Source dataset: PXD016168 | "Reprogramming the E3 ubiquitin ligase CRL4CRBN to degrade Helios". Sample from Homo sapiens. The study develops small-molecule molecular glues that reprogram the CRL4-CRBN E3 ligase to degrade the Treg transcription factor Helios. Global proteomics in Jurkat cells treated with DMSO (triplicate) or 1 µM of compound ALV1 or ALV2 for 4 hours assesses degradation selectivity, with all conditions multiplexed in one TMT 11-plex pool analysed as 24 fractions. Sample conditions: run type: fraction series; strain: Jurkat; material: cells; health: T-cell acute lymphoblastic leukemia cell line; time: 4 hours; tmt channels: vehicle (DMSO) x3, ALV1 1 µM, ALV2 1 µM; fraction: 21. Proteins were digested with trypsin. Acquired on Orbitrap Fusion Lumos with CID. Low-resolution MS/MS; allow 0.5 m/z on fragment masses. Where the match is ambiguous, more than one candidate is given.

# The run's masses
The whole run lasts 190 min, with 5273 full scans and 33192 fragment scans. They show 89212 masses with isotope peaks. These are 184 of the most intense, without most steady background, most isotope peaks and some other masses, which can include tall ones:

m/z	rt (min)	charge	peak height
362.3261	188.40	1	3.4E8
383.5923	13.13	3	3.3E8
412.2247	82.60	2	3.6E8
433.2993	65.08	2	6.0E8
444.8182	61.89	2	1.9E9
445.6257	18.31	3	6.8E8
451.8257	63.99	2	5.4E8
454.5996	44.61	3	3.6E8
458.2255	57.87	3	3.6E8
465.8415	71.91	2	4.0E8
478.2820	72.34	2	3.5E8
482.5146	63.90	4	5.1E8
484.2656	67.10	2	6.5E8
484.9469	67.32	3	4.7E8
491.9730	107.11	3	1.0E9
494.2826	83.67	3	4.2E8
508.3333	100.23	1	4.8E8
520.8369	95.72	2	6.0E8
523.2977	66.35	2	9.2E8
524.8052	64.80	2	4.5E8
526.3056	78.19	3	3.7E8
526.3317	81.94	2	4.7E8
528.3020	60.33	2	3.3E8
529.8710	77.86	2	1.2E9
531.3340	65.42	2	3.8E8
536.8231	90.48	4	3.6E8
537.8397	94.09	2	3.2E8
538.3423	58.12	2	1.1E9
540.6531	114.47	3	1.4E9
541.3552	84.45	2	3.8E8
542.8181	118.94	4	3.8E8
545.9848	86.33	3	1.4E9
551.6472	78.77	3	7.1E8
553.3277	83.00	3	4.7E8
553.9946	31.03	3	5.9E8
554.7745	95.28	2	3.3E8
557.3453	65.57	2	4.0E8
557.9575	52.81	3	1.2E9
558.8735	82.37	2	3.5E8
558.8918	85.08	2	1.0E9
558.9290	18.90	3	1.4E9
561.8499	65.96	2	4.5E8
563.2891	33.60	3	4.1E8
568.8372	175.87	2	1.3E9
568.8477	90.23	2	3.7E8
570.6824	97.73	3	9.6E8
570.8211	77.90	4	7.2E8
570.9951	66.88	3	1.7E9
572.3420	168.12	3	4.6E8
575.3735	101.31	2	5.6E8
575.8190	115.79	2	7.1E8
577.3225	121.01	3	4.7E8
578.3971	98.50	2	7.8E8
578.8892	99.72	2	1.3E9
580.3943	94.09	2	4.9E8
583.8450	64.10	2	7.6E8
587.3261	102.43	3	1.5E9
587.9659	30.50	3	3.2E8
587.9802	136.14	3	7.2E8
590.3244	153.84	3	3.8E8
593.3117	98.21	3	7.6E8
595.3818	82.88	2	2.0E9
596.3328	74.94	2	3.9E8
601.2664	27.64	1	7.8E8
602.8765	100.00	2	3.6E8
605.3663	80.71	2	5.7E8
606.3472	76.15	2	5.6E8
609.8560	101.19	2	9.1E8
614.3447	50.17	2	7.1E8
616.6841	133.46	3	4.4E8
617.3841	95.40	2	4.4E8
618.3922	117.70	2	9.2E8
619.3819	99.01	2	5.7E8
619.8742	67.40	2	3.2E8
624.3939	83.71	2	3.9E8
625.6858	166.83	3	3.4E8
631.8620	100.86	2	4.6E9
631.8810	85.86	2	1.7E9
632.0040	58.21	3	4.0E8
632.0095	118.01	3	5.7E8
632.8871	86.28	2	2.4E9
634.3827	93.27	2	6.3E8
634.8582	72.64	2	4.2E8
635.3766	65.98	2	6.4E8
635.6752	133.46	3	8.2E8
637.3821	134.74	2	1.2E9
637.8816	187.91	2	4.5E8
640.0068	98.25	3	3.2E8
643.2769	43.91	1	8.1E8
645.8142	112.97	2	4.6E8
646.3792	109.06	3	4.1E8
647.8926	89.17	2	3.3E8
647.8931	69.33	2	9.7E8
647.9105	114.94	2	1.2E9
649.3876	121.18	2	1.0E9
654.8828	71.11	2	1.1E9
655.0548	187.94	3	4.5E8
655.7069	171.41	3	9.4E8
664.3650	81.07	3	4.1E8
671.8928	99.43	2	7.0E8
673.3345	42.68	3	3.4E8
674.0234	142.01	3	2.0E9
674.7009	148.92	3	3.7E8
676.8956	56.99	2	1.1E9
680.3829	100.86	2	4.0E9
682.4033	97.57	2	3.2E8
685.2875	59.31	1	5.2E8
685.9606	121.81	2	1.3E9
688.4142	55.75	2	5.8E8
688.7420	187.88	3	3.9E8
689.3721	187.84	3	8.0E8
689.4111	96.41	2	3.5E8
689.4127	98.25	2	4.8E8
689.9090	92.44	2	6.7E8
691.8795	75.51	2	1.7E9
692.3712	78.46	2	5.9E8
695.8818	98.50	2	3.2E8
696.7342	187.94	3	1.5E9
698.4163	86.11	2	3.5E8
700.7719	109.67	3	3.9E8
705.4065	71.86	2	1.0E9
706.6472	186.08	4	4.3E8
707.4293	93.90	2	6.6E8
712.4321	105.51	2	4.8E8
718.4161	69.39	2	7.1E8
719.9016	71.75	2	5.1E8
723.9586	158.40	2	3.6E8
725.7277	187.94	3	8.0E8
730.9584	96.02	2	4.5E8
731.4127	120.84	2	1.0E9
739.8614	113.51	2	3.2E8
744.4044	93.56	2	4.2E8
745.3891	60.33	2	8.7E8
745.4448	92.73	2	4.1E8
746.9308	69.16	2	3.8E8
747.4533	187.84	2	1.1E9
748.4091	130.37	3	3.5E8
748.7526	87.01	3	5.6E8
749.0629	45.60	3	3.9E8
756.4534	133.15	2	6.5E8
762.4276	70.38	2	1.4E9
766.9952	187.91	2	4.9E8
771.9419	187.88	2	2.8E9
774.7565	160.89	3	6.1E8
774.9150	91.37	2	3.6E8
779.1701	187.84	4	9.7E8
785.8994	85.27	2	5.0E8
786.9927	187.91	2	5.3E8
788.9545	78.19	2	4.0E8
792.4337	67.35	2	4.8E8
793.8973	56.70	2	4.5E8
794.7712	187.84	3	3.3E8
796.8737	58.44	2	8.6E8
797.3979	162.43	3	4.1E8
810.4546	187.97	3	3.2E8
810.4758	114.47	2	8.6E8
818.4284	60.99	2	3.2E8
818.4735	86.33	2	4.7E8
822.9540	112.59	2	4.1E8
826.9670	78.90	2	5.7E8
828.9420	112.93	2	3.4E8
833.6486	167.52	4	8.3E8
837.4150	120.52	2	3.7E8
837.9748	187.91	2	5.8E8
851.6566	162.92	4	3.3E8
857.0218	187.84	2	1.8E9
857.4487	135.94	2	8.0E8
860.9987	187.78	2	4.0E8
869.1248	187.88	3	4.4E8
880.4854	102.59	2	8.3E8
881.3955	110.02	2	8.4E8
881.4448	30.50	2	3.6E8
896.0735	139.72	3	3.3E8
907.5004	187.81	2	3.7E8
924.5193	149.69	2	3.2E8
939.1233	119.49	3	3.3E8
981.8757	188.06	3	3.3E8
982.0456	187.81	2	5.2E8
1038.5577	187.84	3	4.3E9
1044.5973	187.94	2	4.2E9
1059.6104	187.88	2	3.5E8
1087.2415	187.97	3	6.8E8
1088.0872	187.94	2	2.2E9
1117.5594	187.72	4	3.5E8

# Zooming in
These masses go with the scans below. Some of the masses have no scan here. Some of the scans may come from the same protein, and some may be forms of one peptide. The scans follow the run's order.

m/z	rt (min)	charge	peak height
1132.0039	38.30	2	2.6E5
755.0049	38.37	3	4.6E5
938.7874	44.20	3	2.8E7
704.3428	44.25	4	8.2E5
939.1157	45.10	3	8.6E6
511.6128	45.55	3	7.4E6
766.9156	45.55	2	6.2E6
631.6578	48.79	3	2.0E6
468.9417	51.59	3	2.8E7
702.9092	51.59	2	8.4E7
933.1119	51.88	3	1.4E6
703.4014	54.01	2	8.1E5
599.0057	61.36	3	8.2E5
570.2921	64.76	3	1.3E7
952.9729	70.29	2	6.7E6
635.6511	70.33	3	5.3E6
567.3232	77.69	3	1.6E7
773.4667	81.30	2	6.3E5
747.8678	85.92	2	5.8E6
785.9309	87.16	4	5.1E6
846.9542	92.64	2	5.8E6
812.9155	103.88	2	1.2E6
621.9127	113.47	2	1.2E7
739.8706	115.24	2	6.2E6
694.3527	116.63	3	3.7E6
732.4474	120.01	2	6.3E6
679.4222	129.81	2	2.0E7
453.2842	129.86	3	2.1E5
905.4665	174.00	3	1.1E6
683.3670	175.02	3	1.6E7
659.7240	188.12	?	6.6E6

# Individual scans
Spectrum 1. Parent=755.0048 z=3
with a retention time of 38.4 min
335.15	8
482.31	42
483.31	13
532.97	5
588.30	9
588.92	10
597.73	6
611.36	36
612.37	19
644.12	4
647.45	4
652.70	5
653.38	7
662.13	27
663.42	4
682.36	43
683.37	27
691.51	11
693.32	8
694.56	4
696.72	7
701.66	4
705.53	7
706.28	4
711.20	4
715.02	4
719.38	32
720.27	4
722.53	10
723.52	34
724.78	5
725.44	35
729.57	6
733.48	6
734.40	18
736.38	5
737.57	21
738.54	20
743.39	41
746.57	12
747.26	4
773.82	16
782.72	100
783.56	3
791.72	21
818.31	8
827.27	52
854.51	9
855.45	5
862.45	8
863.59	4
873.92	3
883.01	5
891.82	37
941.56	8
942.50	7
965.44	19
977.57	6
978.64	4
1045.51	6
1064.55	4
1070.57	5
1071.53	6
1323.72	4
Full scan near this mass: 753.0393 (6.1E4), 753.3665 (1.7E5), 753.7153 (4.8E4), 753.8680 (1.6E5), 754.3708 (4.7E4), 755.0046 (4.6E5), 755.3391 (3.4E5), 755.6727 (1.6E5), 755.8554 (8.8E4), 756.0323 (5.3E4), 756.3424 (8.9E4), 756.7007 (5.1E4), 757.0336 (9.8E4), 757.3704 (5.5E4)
Possible sequences:
1) (+229.16)-ATGTSSGAN(+0.98)SEESTAAEFC(+57.02)R: highly likely, 95%
Source protein: Stromal interaction molecule 1 (STIM1, Q13586)
Explained peaks: 335.15 = y2 +C(+57.02)R; 482.31 = y3 +F; 611.36 = y4 +E; 682.36 = y5 +A; 854.51 = y7 +TA; 941.56 = y8 +S; 1070.57 = y9 +E; 647.45 = b5; 734.40 = b6 +S; 862.45 = b8 +GA; 977.57 = b9 +N(+0.98); 1064.55 = b10 +S; 532.97 = b10++; 662.13 = b12++ +EE; 705.53 = b13++ +S; 791.72 = b15++ +TA; 827.27 = b16++ +A; 891.82 = b17++ +E; 736.38 = y6-NH3; 588.30 = b11-H2O++; 782.72 = b15-H2O++; 483.31 = y3 13C; 612.37 = y4 13C; 855.45 = y7 13C; 863.59 = b8 13C; 978.64 = b9 13C

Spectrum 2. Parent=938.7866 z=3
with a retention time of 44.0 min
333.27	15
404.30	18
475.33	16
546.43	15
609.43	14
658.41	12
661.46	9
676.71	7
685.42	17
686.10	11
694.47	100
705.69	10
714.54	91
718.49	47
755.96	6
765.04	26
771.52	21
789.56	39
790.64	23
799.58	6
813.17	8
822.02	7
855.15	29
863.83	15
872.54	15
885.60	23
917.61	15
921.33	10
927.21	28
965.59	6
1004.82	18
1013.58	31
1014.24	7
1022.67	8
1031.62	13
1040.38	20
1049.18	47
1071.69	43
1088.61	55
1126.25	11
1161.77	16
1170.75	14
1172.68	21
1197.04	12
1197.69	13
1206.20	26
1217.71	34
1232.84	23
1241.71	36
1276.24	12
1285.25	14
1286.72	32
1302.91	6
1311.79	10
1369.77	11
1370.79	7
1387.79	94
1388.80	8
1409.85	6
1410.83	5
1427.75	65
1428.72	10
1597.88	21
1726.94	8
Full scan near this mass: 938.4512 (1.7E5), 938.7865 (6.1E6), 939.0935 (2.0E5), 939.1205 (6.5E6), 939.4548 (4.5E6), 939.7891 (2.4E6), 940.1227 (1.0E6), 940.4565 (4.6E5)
Possible sequences:
1) (+229.16)-NEGQLNGETNTPIEGNQAGDAAASAR: almost certain, 99%
Source protein: Protein SON (SON, P18583)
Explained peaks: 333.27 = y3 +SAR; 404.30 = y4 +A; 475.33 = y5 +A; 546.43 = y6 +A; 661.46 = y7 +D; 718.49 = y8 +G; 789.56 = y9 +A; 917.61 = y10 +Q; 1031.62 = y11 +N; 1088.61 = y12 +G; 1217.71 = y13 +E; 609.43 = y13++; 1427.75 = y15 +PI; 714.54 = y15++; 765.04 = y16++ +T; 822.02 = y17++ +N; 872.54 = y18++ +T; 965.59 = y20++ +GE; 1022.67 = y21++ +N; 658.41 = b4; 771.52 = b5 +L; 885.60 = b6 +N; 1071.69 = b8 +GE; 1172.68 = b9 +T; 1286.72 = b10 +N; 1387.79 = b11 +T; 694.47 = b11++; 1597.88 = b13 +PI; 799.58 = b13++; 1726.94 = b14 +E; 1013.58 = b17++ +GNQ; 1049.18 = b18++ +A; 1170.75 = b21++ +GDA; 1206.20 = b22++ +A; 1241.71 = b23++ +A; 1285.25 = b24++ +S; 1409.85 = y15-H2O; 705.69 = y15-H2O++; 755.96 = y16-H2O++; 813.17 = y17-H2O++; 1369.77 = b11-H2O; 855.15 = b14-H2O++; 1004.82 = b17-H2O++; 1040.38 = b18-H2O++; 1126.25 = b20-H2O++; 1161.77 = b21-H2O++; 1232.84 = b23-H2O++; 1276.24 = b24-H2O++; 1311.79 = b25-H2O++; 790.64 = y9 13C; 1388.80 = b11 13C; 1410.83 = y15-H2O 13C; 1428.72 = y15 13C

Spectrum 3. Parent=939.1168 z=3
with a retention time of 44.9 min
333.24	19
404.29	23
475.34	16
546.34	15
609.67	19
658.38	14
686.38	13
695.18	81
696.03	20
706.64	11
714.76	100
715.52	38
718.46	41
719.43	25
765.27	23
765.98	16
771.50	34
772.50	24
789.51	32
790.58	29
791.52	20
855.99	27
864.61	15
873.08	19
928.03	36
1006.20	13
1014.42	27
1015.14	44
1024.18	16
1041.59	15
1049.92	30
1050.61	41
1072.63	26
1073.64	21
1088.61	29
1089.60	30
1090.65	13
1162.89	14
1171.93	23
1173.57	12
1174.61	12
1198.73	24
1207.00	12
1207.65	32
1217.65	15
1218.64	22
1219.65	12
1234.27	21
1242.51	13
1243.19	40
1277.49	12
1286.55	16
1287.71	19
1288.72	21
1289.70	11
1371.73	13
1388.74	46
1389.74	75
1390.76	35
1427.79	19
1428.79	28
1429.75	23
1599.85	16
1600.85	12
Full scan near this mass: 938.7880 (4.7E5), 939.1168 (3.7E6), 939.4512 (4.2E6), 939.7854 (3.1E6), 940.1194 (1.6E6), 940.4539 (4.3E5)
Compared with scan 2, the neutral mass is about 0.99 Da heavier. Shared peaks include scan 2's y8, y9, y12, y13, y13++, y15, y15++ and y16++.
Possible sequences:
1) (+229.16)-NEGQLN(+0.98)GETNTPIEGNQAGDAAASAR: highly likely, 85%
2) other: less likely, 15%
Source protein: Protein SON (SON, P18583)
Explained peaks: 333.24 = y3 +SAR; 404.29 = y4 +A; 475.34 = y5 +A; 546.34 = y6 +A; 718.46 = y8 +GD; 789.51 = y9 +A; 1088.61 = y12 +GNQ; 1217.65 = y13 +E; 609.67 = y13++; 1427.79 = y15 +PI; 714.76 = y15++; 765.27 = y16++ +T; 658.38 = b4; 771.50 = b5 +L; 1072.63 = b8 +N(+0.98)GE; 1173.57 = b9 +T; 1287.71 = b10 +N; 1388.74 = b11 +T; 864.61 = b14++ +PIE; 1049.92 = b18++; 1242.51 = b23++; 928.03 = y19-H2O++; 1371.73 = b11-NH3; 719.43 = y8 13C; 1073.64 = b8 13C

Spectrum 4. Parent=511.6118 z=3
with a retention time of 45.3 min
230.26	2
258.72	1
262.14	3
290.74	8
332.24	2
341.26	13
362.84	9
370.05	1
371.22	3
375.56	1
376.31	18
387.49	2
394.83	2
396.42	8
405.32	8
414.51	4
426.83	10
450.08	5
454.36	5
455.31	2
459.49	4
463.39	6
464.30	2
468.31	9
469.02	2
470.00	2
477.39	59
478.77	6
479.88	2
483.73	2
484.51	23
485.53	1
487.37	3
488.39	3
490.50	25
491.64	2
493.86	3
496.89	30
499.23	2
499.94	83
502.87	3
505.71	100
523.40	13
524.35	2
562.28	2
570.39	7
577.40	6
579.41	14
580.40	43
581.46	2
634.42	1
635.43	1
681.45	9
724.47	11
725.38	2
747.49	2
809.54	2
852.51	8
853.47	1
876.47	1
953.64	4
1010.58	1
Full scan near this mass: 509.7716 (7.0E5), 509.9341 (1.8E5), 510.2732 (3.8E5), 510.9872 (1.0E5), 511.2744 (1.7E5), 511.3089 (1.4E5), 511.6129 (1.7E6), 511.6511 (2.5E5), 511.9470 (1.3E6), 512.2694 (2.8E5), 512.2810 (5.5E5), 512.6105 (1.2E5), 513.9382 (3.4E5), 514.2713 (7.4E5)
Possible sequences:
1) (+229.16)-LYAM(+15.99)QTGM(+15.99)K(+229.16): almost certain, 99%
Source protein: Vacuolar protein sorting-associated protein VTA1 homolog (VTA1, Q9NP79)
Explained peaks: 376.31 = y1 +K(+229.16); 523.40 = y2 +M(+15.99); 262.14 = y2++; 580.40 = y3 +G; 290.74 = y3++; 681.45 = y4 +T; 341.26 = y4++; 809.54 = y5 +Q; 405.32 = y5++; 478.77 = y6++ +M(+15.99); 577.40 = b3 +(+229.16)-LYA; 724.47 = b4 +M(+15.99); 362.84 = b4++; 852.51 = b5 +Q; 426.83 = b5++; 953.64 = b6 +T; 477.39 = b6++; 1010.58 = b7 +G; 579.41 = b8++ +M(+15.99); 396.42 = y5-H2O++; 468.31 = b6-H2O++; 496.89 = b7-H2O++; 570.39 = b8-H2O++; 524.35 = y2 13C; 581.46 = y3 13C; 725.38 = b4 13C; 853.47 = b5 13C

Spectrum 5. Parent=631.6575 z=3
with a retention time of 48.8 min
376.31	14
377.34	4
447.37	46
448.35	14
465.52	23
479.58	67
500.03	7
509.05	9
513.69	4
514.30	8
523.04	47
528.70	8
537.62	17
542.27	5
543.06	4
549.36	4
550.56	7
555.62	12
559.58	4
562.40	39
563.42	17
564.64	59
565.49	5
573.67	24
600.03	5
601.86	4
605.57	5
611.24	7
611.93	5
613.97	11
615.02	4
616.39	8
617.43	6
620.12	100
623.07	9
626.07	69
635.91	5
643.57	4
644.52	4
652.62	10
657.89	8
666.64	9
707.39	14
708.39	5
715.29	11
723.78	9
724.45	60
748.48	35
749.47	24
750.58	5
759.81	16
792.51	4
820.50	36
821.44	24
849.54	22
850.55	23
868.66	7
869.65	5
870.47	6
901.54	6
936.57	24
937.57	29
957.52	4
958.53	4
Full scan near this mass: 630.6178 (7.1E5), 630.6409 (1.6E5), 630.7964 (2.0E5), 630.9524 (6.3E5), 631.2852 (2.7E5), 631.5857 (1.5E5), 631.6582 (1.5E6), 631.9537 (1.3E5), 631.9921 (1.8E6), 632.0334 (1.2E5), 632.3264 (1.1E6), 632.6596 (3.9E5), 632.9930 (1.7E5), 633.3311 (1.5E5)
Possible sequences:
1) (+229.16)-ESTC(+57.02)IHSTWDAK(+229.16): almost certain, 99%
Source protein: Calpain-7 (CAPN7, Q9Y6W3)
Explained peaks: 376.31 = y1 +K(+229.16); 447.37 = y2 +A; 562.40 = y3 +D; 748.48 = y4 +W; 849.54 = y5 +T; 936.57 = y6 +S; 537.62 = y7++ +H; 724.45 = y10++ +TC(+57.02)I; 707.39 = b4; 820.50 = b5 +I; 957.52 = b6 +H; 479.58 = b6++; 523.04 = b7++ +S; 573.67 = b8++ +T; 666.64 = b9++ +W; 792.51 = a5; 626.07 = prec-H2O+++; 377.34 = y1 13C; 448.35 = y2 13C; 563.42 = y3 13C; 708.39 = b4 13C; 821.44 = b5 13C

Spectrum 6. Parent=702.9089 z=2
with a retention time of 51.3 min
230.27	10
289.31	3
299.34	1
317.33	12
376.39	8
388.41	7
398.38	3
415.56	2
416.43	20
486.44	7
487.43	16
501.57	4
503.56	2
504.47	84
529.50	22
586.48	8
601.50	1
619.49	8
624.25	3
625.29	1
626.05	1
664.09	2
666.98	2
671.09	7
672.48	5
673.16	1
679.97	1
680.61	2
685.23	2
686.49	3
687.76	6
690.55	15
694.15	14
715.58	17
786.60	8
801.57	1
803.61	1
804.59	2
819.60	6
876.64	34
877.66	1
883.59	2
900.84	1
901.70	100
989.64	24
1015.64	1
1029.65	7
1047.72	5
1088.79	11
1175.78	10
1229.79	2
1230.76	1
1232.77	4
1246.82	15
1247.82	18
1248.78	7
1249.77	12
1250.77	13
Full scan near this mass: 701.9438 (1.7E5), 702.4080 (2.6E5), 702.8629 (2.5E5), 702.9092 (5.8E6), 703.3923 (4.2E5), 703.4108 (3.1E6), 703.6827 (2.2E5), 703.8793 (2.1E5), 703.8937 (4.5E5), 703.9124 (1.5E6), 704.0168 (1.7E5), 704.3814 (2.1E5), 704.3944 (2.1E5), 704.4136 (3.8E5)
Possible sequences:
1) (+229.16)-SVLGEADQK(+229.16): almost certain, 99%
Source protein: Alanine--tRNA ligase, cytoplasmic (AARS1, P49588)
Explained peaks: 376.39 = y1 +K(+229.16); 504.47 = y2 +Q; 619.49 = y3 +D; 690.55 = y4 +A; 819.60 = y5 +E; 876.64 = y6 +G; 989.64 = y7 +L; 1088.79 = y8 +V; 317.33 = b1 +(+229.16)-S; 416.43 = b2 +V; 529.50 = b3 +L; 586.48 = b4 +G; 715.58 = b5 +E; 786.60 = b6 +A; 901.70 = b7 +D; 1029.65 = b8 +Q; 487.43 = y2-NH3; 672.48 = y4-H2O; 801.57 = y5-H2O; 398.38 = b2-H2O; 883.59 = b7-H2O; 289.31 = a1; 388.41 = a2; 501.57 = a3; 694.15 = prec-H2O++; 877.66 = y6 13C

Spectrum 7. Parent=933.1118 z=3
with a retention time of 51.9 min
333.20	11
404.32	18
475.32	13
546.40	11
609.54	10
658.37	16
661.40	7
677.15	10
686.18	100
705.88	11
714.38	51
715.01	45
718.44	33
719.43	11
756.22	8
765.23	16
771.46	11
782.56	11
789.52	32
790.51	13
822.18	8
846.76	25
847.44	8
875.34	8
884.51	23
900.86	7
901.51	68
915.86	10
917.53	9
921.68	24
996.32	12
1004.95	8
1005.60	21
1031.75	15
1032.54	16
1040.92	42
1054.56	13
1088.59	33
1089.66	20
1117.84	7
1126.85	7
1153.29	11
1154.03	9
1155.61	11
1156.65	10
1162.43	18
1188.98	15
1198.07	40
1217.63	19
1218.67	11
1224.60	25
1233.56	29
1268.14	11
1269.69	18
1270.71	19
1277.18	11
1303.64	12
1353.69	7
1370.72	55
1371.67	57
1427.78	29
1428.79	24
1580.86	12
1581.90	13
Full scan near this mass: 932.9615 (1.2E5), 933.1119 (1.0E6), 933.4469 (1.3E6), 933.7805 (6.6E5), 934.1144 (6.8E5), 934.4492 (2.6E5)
Against scan 2, this peptide measures about 17.02 Da lighter. Recurring here: that scan's y10, y12, y13, y13++, y15, y15++, y16++ and y17++. Moved by the same mass, divided by the ion's charge: that scan's b8 to 1054.56, b9 to 1155.61, b10 to 1269.69, b11 to 1370.72, b11++ to 686.18.
Possible sequences:
1) (+229.16)-NEGQLN(-17.03)GETNTPIEGNQAGDAAASAR: more likely than not, 65%
2) other: less likely, 35%
Source protein: Protein SON (SON, P18583), if the peptide is right
Explained peaks: 333.20 = y3 +SAR; 404.32 = y4 +A; 475.32 = y5 +A; 546.40 = y6 +A; 661.40 = y7 +D; 718.44 = y8 +G; 789.52 = y9 +A; 917.53 = y10 +Q; 1088.59 = y12 +GN; 1217.63 = y13 +E; 609.54 = y13++; 1427.78 = y15 +PI; 714.38 = y15++; 765.23 = y16++ +T; 822.18 = y17++ +N; 658.37 = b4; 771.46 = b5 +L; 1054.56 = b8 +N(-17.03)GE; 1155.61 = b9 +T; 1269.69 = b10 +N; 1370.72 = b11 +T; 686.18 = b11++; 1580.86 = b13 +PI; 1040.92 = b18++; 1126.85 = b20++ +GD; 1233.56 = b23++ +AAA; 756.22 = y16-H2O++; 1353.69 = b11-NH3; 1117.84 = b20-H2O++; 1153.29 = b21-H2O++; 1031.75 = b18-H2O++ or y11; 719.43 = y8 13C; 790.51 = y9 13C; 1089.66 = y12 13C; 1156.65 = b9 13C; 1218.67 = y13 13C; 1371.67 = b11 13C; 1428.79 = y15 13C; 1581.90 = b13 13C

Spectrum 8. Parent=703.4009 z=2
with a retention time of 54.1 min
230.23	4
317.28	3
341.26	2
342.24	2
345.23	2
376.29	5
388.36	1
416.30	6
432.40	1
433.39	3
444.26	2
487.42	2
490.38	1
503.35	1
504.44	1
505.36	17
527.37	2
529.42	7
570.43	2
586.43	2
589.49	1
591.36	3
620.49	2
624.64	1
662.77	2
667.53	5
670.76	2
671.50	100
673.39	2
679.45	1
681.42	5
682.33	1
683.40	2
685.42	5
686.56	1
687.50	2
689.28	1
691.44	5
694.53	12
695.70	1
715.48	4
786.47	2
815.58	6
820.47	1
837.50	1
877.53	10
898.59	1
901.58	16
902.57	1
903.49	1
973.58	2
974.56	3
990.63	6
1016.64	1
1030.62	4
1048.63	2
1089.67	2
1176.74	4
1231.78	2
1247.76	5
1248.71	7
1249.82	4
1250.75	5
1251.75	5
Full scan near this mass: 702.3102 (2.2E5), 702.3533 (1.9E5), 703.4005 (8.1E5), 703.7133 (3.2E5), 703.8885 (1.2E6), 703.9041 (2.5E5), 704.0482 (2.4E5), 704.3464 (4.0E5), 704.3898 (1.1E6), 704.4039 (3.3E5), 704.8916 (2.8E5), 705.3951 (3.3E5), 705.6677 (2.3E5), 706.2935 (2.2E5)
Against scan 6, this peptide measures about 0.98 Da heavier. Recurring here: scan 6's b1, b2, b3, b4, b5, b6, b7 and y1.
Possible sequences:
1) (+229.16)-SVLGEADQ(+0.98)K(+229.16): almost certain, 99%
Source protein: Alanine--tRNA ligase, cytoplasmic (AARS1, P49588)
Explained peaks: 376.29 = y1 +K(+229.16); 505.36 = y2 +Q(+0.98); 620.49 = y3 +D; 691.44 = y4 +A; 877.53 = y6 +GE; 990.63 = y7 +L; 1089.67 = y8 +V; 317.28 = b1 +(+229.16)-S; 416.30 = b2 +V; 529.42 = b3 +L; 586.43 = b4 +G; 715.48 = b5 +E; 786.47 = b6 +A; 901.58 = b7 +D; 1030.62 = b8 +Q(+0.98); 694.53 = prec-H2O++; 902.57 = b7 13C

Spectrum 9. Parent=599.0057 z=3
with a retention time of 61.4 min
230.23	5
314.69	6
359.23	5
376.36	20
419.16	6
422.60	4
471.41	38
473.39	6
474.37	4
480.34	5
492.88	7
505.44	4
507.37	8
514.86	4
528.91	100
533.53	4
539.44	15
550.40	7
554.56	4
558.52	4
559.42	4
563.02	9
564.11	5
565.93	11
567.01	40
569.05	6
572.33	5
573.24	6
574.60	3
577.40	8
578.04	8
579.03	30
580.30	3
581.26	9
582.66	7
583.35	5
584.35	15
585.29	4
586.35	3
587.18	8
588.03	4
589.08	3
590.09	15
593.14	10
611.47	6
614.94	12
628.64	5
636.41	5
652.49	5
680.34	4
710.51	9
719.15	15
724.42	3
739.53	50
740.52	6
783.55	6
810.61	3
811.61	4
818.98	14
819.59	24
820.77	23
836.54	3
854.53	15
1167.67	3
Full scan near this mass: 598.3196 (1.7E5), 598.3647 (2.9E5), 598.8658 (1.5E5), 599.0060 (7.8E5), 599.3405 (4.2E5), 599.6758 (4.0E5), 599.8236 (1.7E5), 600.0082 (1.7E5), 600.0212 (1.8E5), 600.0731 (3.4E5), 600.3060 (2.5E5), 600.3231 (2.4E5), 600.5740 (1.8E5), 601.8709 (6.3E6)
Possible sequences:
1) (+229.16)-ELRPTDDSLYK(+229.16): almost certain, 99%
Source protein: Adhesion G protein-coupled receptor A3 (ADGRA3, Q8IWK6)
Explained peaks: 376.36 = y1 +K(+229.16); 539.44 = y2 +Y; 652.49 = y3 +L; 739.53 = y4 +S; 854.53 = y5 +D; 1167.67 = y8 +PTD; 584.35 = y8++; 719.15 = y10++ +LR; 359.23 = b1 +(+229.16)-E; 471.41 = b6++; 528.91 = b7++ +D; 572.33 = b8++ +S; 611.47 = b3-NH3; 593.14 = prec-H2O+++; 740.52 = y4 13C

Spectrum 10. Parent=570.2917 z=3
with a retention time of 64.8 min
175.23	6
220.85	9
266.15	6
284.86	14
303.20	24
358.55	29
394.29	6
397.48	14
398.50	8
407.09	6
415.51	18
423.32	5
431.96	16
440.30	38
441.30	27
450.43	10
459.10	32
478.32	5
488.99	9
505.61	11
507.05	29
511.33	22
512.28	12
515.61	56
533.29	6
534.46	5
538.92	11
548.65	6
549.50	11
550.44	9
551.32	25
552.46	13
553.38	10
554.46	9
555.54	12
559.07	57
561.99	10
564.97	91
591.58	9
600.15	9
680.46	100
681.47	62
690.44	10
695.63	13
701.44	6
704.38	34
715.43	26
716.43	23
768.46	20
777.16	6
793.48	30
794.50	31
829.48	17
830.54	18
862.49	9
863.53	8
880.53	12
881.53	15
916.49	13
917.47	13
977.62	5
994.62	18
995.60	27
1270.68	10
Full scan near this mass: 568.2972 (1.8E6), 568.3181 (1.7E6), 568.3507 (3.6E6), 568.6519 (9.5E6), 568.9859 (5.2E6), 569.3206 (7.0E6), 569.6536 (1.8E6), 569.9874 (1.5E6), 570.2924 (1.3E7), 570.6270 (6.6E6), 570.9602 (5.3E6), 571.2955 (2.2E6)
Possible sequences:
1) (+229.16)-TFSDISNFGAHQR: almost certain, 99%
Source protein: Zinc finger protein 691 (ZNF691, Q5VV52)
Explained peaks: 175.23 = y1 +R; 303.20 = y2 +Q; 440.30 = y3 +H; 220.85 = y3++; 511.33 = y4 +A; 284.86 = y5++ +G; 715.43 = y6 +F; 358.55 = y6++; 829.48 = y7 +N; 415.51 = y7++; 916.49 = y8 +S; 459.10 = y8++; 515.61 = y9++ +I; 478.32 = b2 +(+229.16)-TF; 680.46 = b4 +SD; 793.48 = b5 +I; 880.53 = b6 +S; 994.62 = b7 +N; 600.15 = b9++ +FG; 423.32 = y3-NH3; 551.32 = y5-NH3; 862.49 = b6-H2O; 431.96 = b6-H2O++; 977.62 = b7-NH3; 488.99 = b7-H2O++; 450.43 = a2 or y8-NH3++

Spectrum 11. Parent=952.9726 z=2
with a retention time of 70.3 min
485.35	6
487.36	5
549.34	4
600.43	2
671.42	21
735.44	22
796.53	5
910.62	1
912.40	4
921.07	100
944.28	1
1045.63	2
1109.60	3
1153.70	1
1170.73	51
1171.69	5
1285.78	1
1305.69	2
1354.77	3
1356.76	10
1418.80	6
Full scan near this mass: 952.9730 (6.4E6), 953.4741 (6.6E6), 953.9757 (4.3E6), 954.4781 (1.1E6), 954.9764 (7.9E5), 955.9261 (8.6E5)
Possible sequences:
1) (+229.16)-GM(+15.99)DADPYNPVLPTNR: almost certain, 99%
Source protein: RNA polymerase II-associated protein 3 (RPAP3, Q9H6T3)
Explained peaks: 487.36 = y4; 600.43 = y5 +L; 796.53 = y7 +PV; 910.62 = y8 +N; 1170.73 = y10 +PY; 1285.78 = y11 +D; 1356.76 = y12 +A; 549.34 = b3 +(+229.16)-GM(+15.99)D; 735.44 = b5 +AD; 1109.60 = b8 +PYN; 1305.69 = b10 +PV; 1418.80 = b11 +L; 1153.70 = y10-NH3; 1171.69 = y10 13C

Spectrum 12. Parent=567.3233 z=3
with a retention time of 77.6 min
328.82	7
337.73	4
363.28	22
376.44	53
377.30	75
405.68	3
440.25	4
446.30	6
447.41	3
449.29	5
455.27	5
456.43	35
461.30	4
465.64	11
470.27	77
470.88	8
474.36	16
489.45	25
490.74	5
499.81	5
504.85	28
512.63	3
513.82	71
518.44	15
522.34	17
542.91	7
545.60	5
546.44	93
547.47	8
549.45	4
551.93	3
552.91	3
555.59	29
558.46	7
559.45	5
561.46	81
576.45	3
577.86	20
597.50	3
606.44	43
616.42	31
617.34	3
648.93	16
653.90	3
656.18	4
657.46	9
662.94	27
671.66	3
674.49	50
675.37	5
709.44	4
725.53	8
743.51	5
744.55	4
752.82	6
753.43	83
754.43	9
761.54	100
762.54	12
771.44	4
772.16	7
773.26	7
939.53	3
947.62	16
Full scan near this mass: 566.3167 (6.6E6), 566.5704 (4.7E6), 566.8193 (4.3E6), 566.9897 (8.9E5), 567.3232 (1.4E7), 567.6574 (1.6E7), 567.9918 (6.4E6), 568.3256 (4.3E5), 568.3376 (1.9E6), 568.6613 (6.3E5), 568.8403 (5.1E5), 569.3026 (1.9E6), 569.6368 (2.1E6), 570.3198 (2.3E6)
Possible sequences:
1) (+229.16)-ESLGHWSQGLK(+229.16): almost certain, 99%
Source protein: Aprataxin (APTX, Q7Z2E3)
Explained peaks: 376.44 = y1 +K(+229.16); 489.45 = y2 +L; 546.44 = y3 +G; 674.49 = y4 +Q; 761.54 = y5 +S; 947.62 = y6 +W; 474.36 = y6++; 542.91 = y7++ +H; 446.30 = b2 +(+229.16)-ES; 616.42 = b4 +LG; 753.43 = b5 +H; 377.30 = b5++; 939.53 = b6 +W; 470.27 = b6++; 513.82 = b7++ +S; 577.86 = b8++ +Q; 606.44 = b9++ +G; 657.46 = y4-NH3; 743.51 = y5-H2O; 504.85 = b7-H2O++; 561.46 = prec-H2O+++; 547.47 = y3 13C; 617.34 = b4 13C; 675.37 = y4 13C; 754.43 = b5 13C; 762.54 = y5 13C

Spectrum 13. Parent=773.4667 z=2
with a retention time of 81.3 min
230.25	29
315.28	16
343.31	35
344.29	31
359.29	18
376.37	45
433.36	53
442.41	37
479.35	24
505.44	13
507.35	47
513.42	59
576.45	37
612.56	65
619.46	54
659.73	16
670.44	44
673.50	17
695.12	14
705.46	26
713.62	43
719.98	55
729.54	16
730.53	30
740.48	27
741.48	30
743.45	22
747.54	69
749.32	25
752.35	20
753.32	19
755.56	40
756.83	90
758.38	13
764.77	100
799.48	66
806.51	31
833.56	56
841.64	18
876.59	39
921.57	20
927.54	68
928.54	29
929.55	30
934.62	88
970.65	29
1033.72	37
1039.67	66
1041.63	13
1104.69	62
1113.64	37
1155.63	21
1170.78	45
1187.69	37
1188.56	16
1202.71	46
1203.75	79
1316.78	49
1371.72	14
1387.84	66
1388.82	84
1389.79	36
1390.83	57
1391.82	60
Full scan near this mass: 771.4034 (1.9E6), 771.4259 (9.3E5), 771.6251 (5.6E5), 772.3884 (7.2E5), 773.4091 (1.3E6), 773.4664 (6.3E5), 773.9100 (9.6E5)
Possible sequences:
1) (+229.16)-IVAVTGAEAQ(+0.98)K(+229.16): almost certain, 99%
Source protein: Alanine--tRNA ligase, cytoplasmic (AARS1, P49588)
Explained peaks: 376.37 = y1 +K(+229.16); 505.44 = y2 +Q(+0.98); 576.45 = y3 +A; 705.46 = y4 +E; 833.56 = y6 +GA; 934.62 = y7 +T; 1033.72 = y8 +V; 1104.69 = y9 +A; 1203.75 = y10 +V; 343.31 = b1 +(+229.16)-I; 442.41 = b2 +V; 513.42 = b3 +A; 612.56 = b4 +V; 713.62 = b5 +T; 841.64 = b7 +GA; 970.65 = b8 +E; 1041.63 = b9 +A; 1170.78 = b10 +Q(+0.98); 359.29 = y1-NH3; 315.28 = a1; 764.77 = prec-H2O++

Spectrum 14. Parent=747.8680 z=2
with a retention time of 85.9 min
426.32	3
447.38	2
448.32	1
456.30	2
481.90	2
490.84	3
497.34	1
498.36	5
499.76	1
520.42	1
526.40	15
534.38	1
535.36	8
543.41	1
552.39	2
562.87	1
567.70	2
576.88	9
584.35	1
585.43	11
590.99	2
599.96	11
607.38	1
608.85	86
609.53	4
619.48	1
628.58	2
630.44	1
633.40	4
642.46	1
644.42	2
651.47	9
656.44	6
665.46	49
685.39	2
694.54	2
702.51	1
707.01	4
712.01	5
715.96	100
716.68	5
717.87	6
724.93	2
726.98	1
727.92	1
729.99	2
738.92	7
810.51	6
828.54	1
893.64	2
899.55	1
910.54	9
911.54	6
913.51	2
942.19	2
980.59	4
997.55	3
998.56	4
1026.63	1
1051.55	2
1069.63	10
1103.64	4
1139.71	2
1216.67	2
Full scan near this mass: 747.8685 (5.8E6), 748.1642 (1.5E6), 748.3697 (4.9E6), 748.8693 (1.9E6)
Possible sequences:
1) (+229.16)-MHSPQTSAM(+15.99)LF: almost certain, 99%
Source protein: Alanine--tRNA ligase, cytoplasmic (AARS1, P49588)
Explained peaks: 426.32 = y3 +M(+15.99)LF; 685.39 = y6 +TSA; 910.54 = y8 +PQ; 997.55 = y9 +S; 498.36 = b2 +(+229.16)-MH; 585.43 = b3 +S; 810.51 = b5 +PQ; 911.54 = b6 +T; 998.56 = b7 +S; 1069.63 = b8 +A; 535.36 = b8++; 608.85 = b9++ +M(+15.99); 665.46 = b10++ +L; 1051.55 = b8-H2O; 526.40 = b8-H2O++; 599.96 = b9-H2O++; 738.92 = prec-H2O++

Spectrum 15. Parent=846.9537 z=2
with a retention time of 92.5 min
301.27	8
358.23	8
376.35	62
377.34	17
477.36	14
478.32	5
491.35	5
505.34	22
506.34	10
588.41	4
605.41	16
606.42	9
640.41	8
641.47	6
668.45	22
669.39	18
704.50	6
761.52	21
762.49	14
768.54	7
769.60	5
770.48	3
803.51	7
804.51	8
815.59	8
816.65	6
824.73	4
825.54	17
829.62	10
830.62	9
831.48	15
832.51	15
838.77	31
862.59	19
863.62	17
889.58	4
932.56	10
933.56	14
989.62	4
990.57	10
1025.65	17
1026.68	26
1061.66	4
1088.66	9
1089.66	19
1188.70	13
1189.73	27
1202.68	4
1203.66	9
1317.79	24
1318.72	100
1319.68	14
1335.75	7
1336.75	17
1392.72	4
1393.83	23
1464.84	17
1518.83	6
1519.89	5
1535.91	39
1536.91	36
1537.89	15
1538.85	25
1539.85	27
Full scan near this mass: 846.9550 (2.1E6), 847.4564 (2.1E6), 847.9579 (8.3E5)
Possible sequences:
1) (+229.16)-AGFYYTGVNDK(+229.16): almost certain, 99%
Source protein: Baculoviral IAP repeat-containing protein 2 (BIRC2, Q13490) (or a close relative)
Explained peaks: 376.35 = y1 +K(+229.16); 491.35 = y2 +D; 605.41 = y3 +N; 704.50 = y4 +V; 761.52 = y5 +G; 862.59 = y6 +T; 1025.65 = y7 +Y; 1188.70 = y8 +Y; 1335.75 = y9 +F; 1392.72 = y10 +G; 301.27 = b1 +(+229.16)-A; 358.23 = b2 +G; 505.34 = b3 +F; 668.45 = b4 +Y; 831.48 = b5 +Y; 932.56 = b6 +T; 989.62 = b7 +G; 1088.66 = b8 +V; 1202.68 = b9 +N; 588.41 = y3-NH3; 1318.72 = y9-NH3; 477.36 = a3; 640.41 = a4; 803.51 = a5; 1317.79 = b10 or y9-H2O; 377.34 = y1 13C; 506.34 = b3 13C; 606.42 = y3 13C; 1319.68 = y9-NH3 13C

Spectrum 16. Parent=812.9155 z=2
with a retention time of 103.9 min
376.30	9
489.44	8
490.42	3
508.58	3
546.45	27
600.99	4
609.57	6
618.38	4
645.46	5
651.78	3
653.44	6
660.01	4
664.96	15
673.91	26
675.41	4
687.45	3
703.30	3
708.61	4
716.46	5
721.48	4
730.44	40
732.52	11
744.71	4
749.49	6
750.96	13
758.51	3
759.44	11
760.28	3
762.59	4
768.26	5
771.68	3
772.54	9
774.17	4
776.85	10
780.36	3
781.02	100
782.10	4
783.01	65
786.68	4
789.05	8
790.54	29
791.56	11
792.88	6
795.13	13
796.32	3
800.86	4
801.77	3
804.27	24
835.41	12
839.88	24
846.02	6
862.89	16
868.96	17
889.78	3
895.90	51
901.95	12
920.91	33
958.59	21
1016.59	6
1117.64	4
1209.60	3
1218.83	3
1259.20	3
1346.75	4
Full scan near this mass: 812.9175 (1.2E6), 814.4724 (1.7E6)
Possible sequences:
1) (+229.16)-IFYHPETTQLM(+15.99): almost certain, 99%
Source protein: RNA-binding protein FXR1 (FXR1, P51114)
Explained peaks: 835.41 = y7; 653.44 = b3 +(+229.16)-IFY; 790.54 = b4 +H; 1016.59 = b6 +PE; 1218.83 = b8 +TT; 1346.75 = b9 +Q; 673.91 = b9++; 730.44 = b10++ +L; 772.54 = b4-H2O; 762.59 = a4; 791.56 = b4 13C

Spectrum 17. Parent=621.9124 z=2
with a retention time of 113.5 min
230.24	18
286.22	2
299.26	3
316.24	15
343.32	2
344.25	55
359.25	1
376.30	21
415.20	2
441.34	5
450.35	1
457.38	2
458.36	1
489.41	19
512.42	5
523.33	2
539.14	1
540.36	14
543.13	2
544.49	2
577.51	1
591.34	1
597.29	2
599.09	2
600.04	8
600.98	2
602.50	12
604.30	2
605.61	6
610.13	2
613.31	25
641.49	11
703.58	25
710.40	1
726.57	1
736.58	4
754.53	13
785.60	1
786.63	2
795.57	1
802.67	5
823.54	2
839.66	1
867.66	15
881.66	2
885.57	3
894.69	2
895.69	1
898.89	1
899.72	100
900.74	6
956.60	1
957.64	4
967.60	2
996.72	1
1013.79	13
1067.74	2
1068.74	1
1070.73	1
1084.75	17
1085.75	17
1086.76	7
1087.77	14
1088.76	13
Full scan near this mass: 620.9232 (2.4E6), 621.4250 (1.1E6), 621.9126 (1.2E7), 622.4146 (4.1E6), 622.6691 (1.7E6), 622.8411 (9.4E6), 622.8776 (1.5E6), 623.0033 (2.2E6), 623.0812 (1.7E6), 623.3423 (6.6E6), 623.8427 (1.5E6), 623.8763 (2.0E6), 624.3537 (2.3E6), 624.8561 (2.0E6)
Possible sequences:
1) (+229.16)-NPVTLLK(+229.16): almost certain, 99%
Source protein: Spindle and kinetochore-associated protein 2 (SKA2, Q8WVK7)
Explained peaks: 376.30 = y1 +K(+229.16); 489.41 = y2 +L; 602.50 = y3 +L; 703.58 = y4 +T; 802.67 = y5 +V; 899.72 = y6 +P; 344.25 = b1 +(+229.16)-N; 441.34 = b2 +P; 540.36 = b3 +V; 641.49 = b4 +T; 754.53 = b5 +L; 867.66 = b6 +L; 343.32 = y4-H2O++; 881.66 = y6-H2O; 736.58 = b5-H2O; 316.24 = a1; 512.42 = a3; 900.74 = y6 13C

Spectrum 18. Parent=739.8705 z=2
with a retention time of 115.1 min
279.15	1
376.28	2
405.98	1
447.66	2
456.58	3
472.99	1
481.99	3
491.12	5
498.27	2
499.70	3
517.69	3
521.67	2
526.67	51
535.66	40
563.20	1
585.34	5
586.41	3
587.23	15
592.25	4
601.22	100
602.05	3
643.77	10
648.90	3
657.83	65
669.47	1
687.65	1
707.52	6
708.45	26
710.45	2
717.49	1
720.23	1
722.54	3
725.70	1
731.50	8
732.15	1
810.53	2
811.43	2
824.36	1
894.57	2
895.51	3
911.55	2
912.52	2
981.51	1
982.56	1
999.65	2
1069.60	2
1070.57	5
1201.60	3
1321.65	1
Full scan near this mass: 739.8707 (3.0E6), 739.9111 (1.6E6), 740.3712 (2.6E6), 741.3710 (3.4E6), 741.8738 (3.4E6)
Relative to scan 14, this peptide measures about 16.00 Da lighter. Shared peaks include that scan's b3 and b8++. Shifted by that mass, divided by the ion's charge: scan 14's b9++ to 601.22.
Possible sequences:
1) (+229.16)-MHSPQTSAMLF: almost certain, 99%
Source protein: Alanine--tRNA ligase, cytoplasmic (AARS1, P49588)
Explained peaks: 585.34 = b3 +(+229.16)-MHS; 535.66 = b8++; 601.22 = b9++ +M

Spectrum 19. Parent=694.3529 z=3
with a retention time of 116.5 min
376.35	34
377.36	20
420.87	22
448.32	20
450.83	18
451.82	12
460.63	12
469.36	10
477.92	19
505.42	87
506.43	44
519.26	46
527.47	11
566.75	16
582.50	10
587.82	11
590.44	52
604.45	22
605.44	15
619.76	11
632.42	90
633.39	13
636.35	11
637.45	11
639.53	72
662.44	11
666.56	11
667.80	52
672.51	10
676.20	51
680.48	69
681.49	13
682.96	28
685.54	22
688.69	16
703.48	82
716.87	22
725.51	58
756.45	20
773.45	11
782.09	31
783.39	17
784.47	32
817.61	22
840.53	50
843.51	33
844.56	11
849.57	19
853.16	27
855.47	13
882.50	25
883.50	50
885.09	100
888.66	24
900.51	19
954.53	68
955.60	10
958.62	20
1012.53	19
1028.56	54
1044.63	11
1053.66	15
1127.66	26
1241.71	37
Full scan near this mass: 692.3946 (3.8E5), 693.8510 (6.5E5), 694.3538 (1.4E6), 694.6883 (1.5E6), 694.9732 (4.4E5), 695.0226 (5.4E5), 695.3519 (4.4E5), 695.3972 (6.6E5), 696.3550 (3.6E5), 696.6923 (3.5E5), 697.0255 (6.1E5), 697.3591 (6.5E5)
Possible sequences:
1) (+229.16)-SSFEYGQVNHALAAAMR: almost certain, 99%
Source protein: Gamma-tubulin complex component 2 (TUBGCP2, Q9BSJ2)
Explained peaks: 448.32 = y4; 519.26 = y5 +A; 632.42 = y6 +L; 703.48 = y7 +A; 840.53 = y8 +H; 420.87 = y8++; 954.53 = y9 +N; 477.92 = y9++; 1053.66 = y10 +V; 527.47 = y10++; 619.76 = y12++ +GQ; 680.48 = b4; 843.51 = b5 +Y; 900.51 = b6 +G; 1028.56 = b7 +Q; 1127.66 = b8 +V; 1241.71 = b9 +N; 725.51 = b11++ +HA; 782.09 = b12++ +L; 817.61 = b13++ +A; 853.16 = b14++ +A; 888.66 = b15++ +A; 662.44 = b4-H2O; 882.50 = b6-H2O; 376.35 = a2; 688.69 = prec-H2O+++; 633.39 = y6 13C; 681.49 = b4 13C; 844.56 = b5 13C; 955.60 = y9 13C

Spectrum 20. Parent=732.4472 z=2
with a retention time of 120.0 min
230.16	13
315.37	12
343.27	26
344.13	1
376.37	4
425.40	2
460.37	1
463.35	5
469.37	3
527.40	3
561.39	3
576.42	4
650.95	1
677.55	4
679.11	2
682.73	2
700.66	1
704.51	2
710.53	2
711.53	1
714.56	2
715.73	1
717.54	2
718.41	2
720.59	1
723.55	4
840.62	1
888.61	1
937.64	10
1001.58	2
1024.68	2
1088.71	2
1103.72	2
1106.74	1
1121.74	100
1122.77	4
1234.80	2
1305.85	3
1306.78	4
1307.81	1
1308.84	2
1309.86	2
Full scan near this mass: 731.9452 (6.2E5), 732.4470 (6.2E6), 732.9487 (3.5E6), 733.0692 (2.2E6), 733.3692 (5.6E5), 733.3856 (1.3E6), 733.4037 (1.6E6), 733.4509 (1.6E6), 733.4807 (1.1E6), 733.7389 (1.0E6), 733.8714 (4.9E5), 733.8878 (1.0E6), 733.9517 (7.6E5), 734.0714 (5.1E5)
Possible sequences:
1) (+229.16)-IPSPYTLSK(+229.16): almost certain, 99%
Source protein: Calpain-7 (CAPN7, Q9Y6W3)
Explained peaks: 376.37 = y1 +K(+229.16); 463.35 = y2 +S; 576.42 = y3 +L; 677.55 = y4 +T; 937.64 = y6 +PY; 469.37 = y6++; 1024.68 = y7 +S; 1121.74 = y8 +P; 561.39 = y8++; 343.27 = b1 +(+229.16)-I; 527.40 = b3 +PS; 888.61 = b6 +PYT; 1088.71 = b8 +LS; 1103.72 = y8-H2O; 315.37 = a1; 723.55 = prec-H2O++; 1122.77 = y8 13C

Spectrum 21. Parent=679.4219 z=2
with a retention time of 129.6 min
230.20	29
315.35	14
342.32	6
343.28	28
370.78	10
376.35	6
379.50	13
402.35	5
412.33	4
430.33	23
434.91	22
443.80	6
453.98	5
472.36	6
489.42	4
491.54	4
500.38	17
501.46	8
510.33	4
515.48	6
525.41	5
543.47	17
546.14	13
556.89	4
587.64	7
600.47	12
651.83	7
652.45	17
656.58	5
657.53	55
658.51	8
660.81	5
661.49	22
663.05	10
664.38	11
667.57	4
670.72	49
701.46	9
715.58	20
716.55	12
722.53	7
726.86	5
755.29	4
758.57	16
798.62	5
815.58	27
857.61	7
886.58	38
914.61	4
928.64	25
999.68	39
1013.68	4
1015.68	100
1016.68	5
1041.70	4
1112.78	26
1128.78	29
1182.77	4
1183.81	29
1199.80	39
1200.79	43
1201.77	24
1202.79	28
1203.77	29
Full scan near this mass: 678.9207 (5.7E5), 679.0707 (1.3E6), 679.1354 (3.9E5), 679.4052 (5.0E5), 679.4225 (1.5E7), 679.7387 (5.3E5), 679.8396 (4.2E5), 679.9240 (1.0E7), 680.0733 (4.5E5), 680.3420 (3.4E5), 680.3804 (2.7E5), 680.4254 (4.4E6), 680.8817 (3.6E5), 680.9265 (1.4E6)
Possible sequences:
1) (+229.16)-LSINTQLLAR: almost certain, 99%
Source protein: Dimethyladenosine transferase (DIMT1, Q9UNQ2)
Explained peaks: 472.36 = y4; 600.47 = y5 +Q; 701.46 = y6 +T; 815.58 = y7 +N; 928.64 = y8 +I; 1015.68 = y9 +S; 343.28 = b1 +(+229.16)-L; 430.33 = b2 +S; 543.47 = b3 +I; 657.53 = b4 +N; 758.57 = b5 +T; 886.58 = b6 +Q; 999.68 = b7 +L; 1112.78 = b8 +L; 1183.81 = b9 +A; 798.62 = y7-NH3; 412.33 = b2-H2O; 525.41 = b3-H2O; 315.35 = a1; 402.35 = a2; 515.48 = a3; 670.72 = prec-H2O++; 658.51 = b4 13C; 1016.68 = y9 13C

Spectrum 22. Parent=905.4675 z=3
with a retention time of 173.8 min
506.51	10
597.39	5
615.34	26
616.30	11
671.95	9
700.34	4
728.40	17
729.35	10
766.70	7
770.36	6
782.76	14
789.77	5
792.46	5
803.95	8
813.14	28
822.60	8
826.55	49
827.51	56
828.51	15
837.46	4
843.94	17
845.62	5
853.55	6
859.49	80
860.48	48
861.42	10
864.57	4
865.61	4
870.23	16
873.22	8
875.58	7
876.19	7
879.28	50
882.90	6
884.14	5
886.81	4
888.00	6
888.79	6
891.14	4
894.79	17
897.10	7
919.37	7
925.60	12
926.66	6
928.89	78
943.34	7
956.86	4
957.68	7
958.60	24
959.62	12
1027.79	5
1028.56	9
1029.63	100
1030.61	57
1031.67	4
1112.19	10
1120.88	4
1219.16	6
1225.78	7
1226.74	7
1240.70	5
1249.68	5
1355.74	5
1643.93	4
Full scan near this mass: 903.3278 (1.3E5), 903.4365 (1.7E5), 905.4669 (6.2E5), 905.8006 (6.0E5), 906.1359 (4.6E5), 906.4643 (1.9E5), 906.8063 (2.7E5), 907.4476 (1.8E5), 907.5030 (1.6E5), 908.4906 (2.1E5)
Possible sequences: unknown

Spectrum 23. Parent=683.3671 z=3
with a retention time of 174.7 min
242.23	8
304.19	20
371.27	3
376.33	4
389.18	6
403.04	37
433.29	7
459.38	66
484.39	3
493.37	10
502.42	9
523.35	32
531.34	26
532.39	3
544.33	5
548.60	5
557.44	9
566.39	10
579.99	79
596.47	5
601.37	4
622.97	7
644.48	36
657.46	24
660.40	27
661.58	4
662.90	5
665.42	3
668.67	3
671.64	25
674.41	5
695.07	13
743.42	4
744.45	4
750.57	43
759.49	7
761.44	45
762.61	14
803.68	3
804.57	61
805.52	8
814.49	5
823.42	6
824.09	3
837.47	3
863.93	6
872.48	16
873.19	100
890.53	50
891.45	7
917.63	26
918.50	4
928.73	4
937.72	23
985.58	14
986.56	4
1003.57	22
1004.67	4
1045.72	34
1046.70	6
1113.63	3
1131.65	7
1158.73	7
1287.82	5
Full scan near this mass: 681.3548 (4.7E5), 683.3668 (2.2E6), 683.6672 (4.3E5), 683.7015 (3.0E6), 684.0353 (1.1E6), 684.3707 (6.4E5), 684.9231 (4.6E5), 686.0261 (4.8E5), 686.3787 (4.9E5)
Possible sequences:
1) (+229.16)-NAELFLQLETEQVER: almost certain, 99%
Source protein: Sin3 histone deacetylase corepressor complex component SDS3 (SUDS3, Q9H7L9)
Explained peaks: 304.19 = y2 +ER; 531.34 = y4 +QV; 660.40 = y5 +E; 761.44 = y6 +T; 890.53 = y7 +E; 1003.57 = y8 +L; 502.42 = y8++; 1131.65 = y9 +Q; 566.39 = y9++; 622.97 = y10++ +L; 544.33 = b3 +(+229.16)-NAE; 657.46 = b4 +L; 804.57 = b5 +F; 917.63 = b6 +L; 459.38 = b6++; 1045.72 = b7 +Q; 523.35 = b7++; 1158.73 = b8 +L; 579.99 = b8++; 1287.82 = b9 +E; 644.48 = b9++; 695.07 = b10++ +T; 759.49 = b11++ +E; 823.42 = b12++ +Q; 873.19 = b13++ +V; 937.72 = b14++ +E; 743.42 = y6-H2O; 872.48 = y7-H2O; 985.58 = y8-H2O; 493.37 = y8-H2O++; 1113.63 = y9-H2O; 557.44 = y9-H2O++; 750.57 = b11-H2O++; 814.49 = b12-H2O++; 928.73 = b14-H2O++; 532.39 = y4 13C; 661.58 = y5 13C; 762.61 = y6 13C; 805.52 = b5 13C; 891.45 = y7 13C; 918.50 = b6 13C; 1004.67 = y8 13C; 1046.70 = b7 13C

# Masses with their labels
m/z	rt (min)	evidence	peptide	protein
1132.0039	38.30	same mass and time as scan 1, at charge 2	(+229.16)-ATGTSSGAN(+0.98)SEESTAAEFC(+57.02)R	STIM1
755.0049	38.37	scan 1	(+229.16)-ATGTSSGAN(+0.98)SEESTAAEFC(+57.02)R	STIM1
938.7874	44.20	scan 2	(+229.16)-NEGQLNGETNTPIEGNQAGDAAASAR	SON
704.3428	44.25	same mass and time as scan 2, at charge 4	(+229.16)-NEGQLNGETNTPIEGNQAGDAAASAR	SON
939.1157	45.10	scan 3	(+229.16)-NEGQLN(+0.98)GETNTPIEGNQAGDAAASAR	SON
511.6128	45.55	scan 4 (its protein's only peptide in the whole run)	(+229.16)-LYAM(+15.99)QTGM(+15.99)K(+229.16)	VTA1 (rests on one peptide)
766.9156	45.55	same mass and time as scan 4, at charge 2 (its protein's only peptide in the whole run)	(+229.16)-LYAM(+15.99)QTGM(+15.99)K(+229.16)	VTA1 (rests on one peptide)
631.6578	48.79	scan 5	(+229.16)-ESTC(+57.02)IHSTWDAK(+229.16)	CAPN7
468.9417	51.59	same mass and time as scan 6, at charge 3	(+229.16)-SVLGEADQK(+229.16)	AARS1
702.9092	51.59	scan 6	(+229.16)-SVLGEADQK(+229.16)	AARS1
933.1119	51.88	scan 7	(+229.16)-NEGQLN(-17.03)GETNTPIEGNQAGDAAASAR (uncertain)	SON, if the peptide is right
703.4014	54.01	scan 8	(+229.16)-SVLGEADQ(+0.98)K(+229.16)	AARS1
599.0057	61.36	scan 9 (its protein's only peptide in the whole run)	(+229.16)-ELRPTDDSLYK(+229.16)	ADGRA3 (rests on one peptide)
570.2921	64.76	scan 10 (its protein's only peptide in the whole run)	(+229.16)-TFSDISNFGAHQR	ZNF691 (rests on one peptide)
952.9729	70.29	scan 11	(+229.16)-GM(+15.99)DADPYNPVLPTNR	RPAP3
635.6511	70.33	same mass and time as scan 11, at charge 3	(+229.16)-GM(+15.99)DADPYNPVLPTNR	RPAP3
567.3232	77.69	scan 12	(+229.16)-ESLGHWSQGLK(+229.16)	APTX
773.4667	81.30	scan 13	(+229.16)-IVAVTGAEAQ(+0.98)K(+229.16)	AARS1
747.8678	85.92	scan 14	(+229.16)-MHSPQTSAM(+15.99)LF	AARS1
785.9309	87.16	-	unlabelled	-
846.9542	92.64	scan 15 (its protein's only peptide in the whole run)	(+229.16)-AGFYYTGVNDK(+229.16)	BIRC2 (or a close relative) (rests on one peptide)
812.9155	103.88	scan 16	(+229.16)-IFYHPETTQLM(+15.99)	FXR1
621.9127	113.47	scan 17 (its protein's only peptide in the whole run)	(+229.16)-NPVTLLK(+229.16)	SKA2 (rests on one peptide)
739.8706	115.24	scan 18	(+229.16)-MHSPQTSAMLF	AARS1
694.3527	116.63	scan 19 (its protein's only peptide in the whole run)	(+229.16)-SSFEYGQVNHALAAAMR	TUBGCP2 (rests on one peptide)
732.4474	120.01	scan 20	(+229.16)-IPSPYTLSK(+229.16)	CAPN7
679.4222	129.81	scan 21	(+229.16)-LSINTQLLAR	DIMT1
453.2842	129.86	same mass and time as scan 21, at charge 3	(+229.16)-LSINTQLLAR	DIMT1
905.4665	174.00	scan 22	unlabelled	-
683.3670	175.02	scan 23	(+229.16)-NAELFLQLETEQVER	SUDS3
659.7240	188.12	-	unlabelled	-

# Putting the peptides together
- Scans 5 and 20: 2 peptides of Calpain-7 (CAPN7, Q9Y6W3). These scans cover residues 545-556 and 682-690 of its 813 residues.
- Scans 6, 8, 13, 14 and 18: 3 peptides of Alanine--tRNA ligase, cytoplasmic (AARS1, P49588). These scans cover residues 617-625, 752-762 and 880-890 of its 968 residues.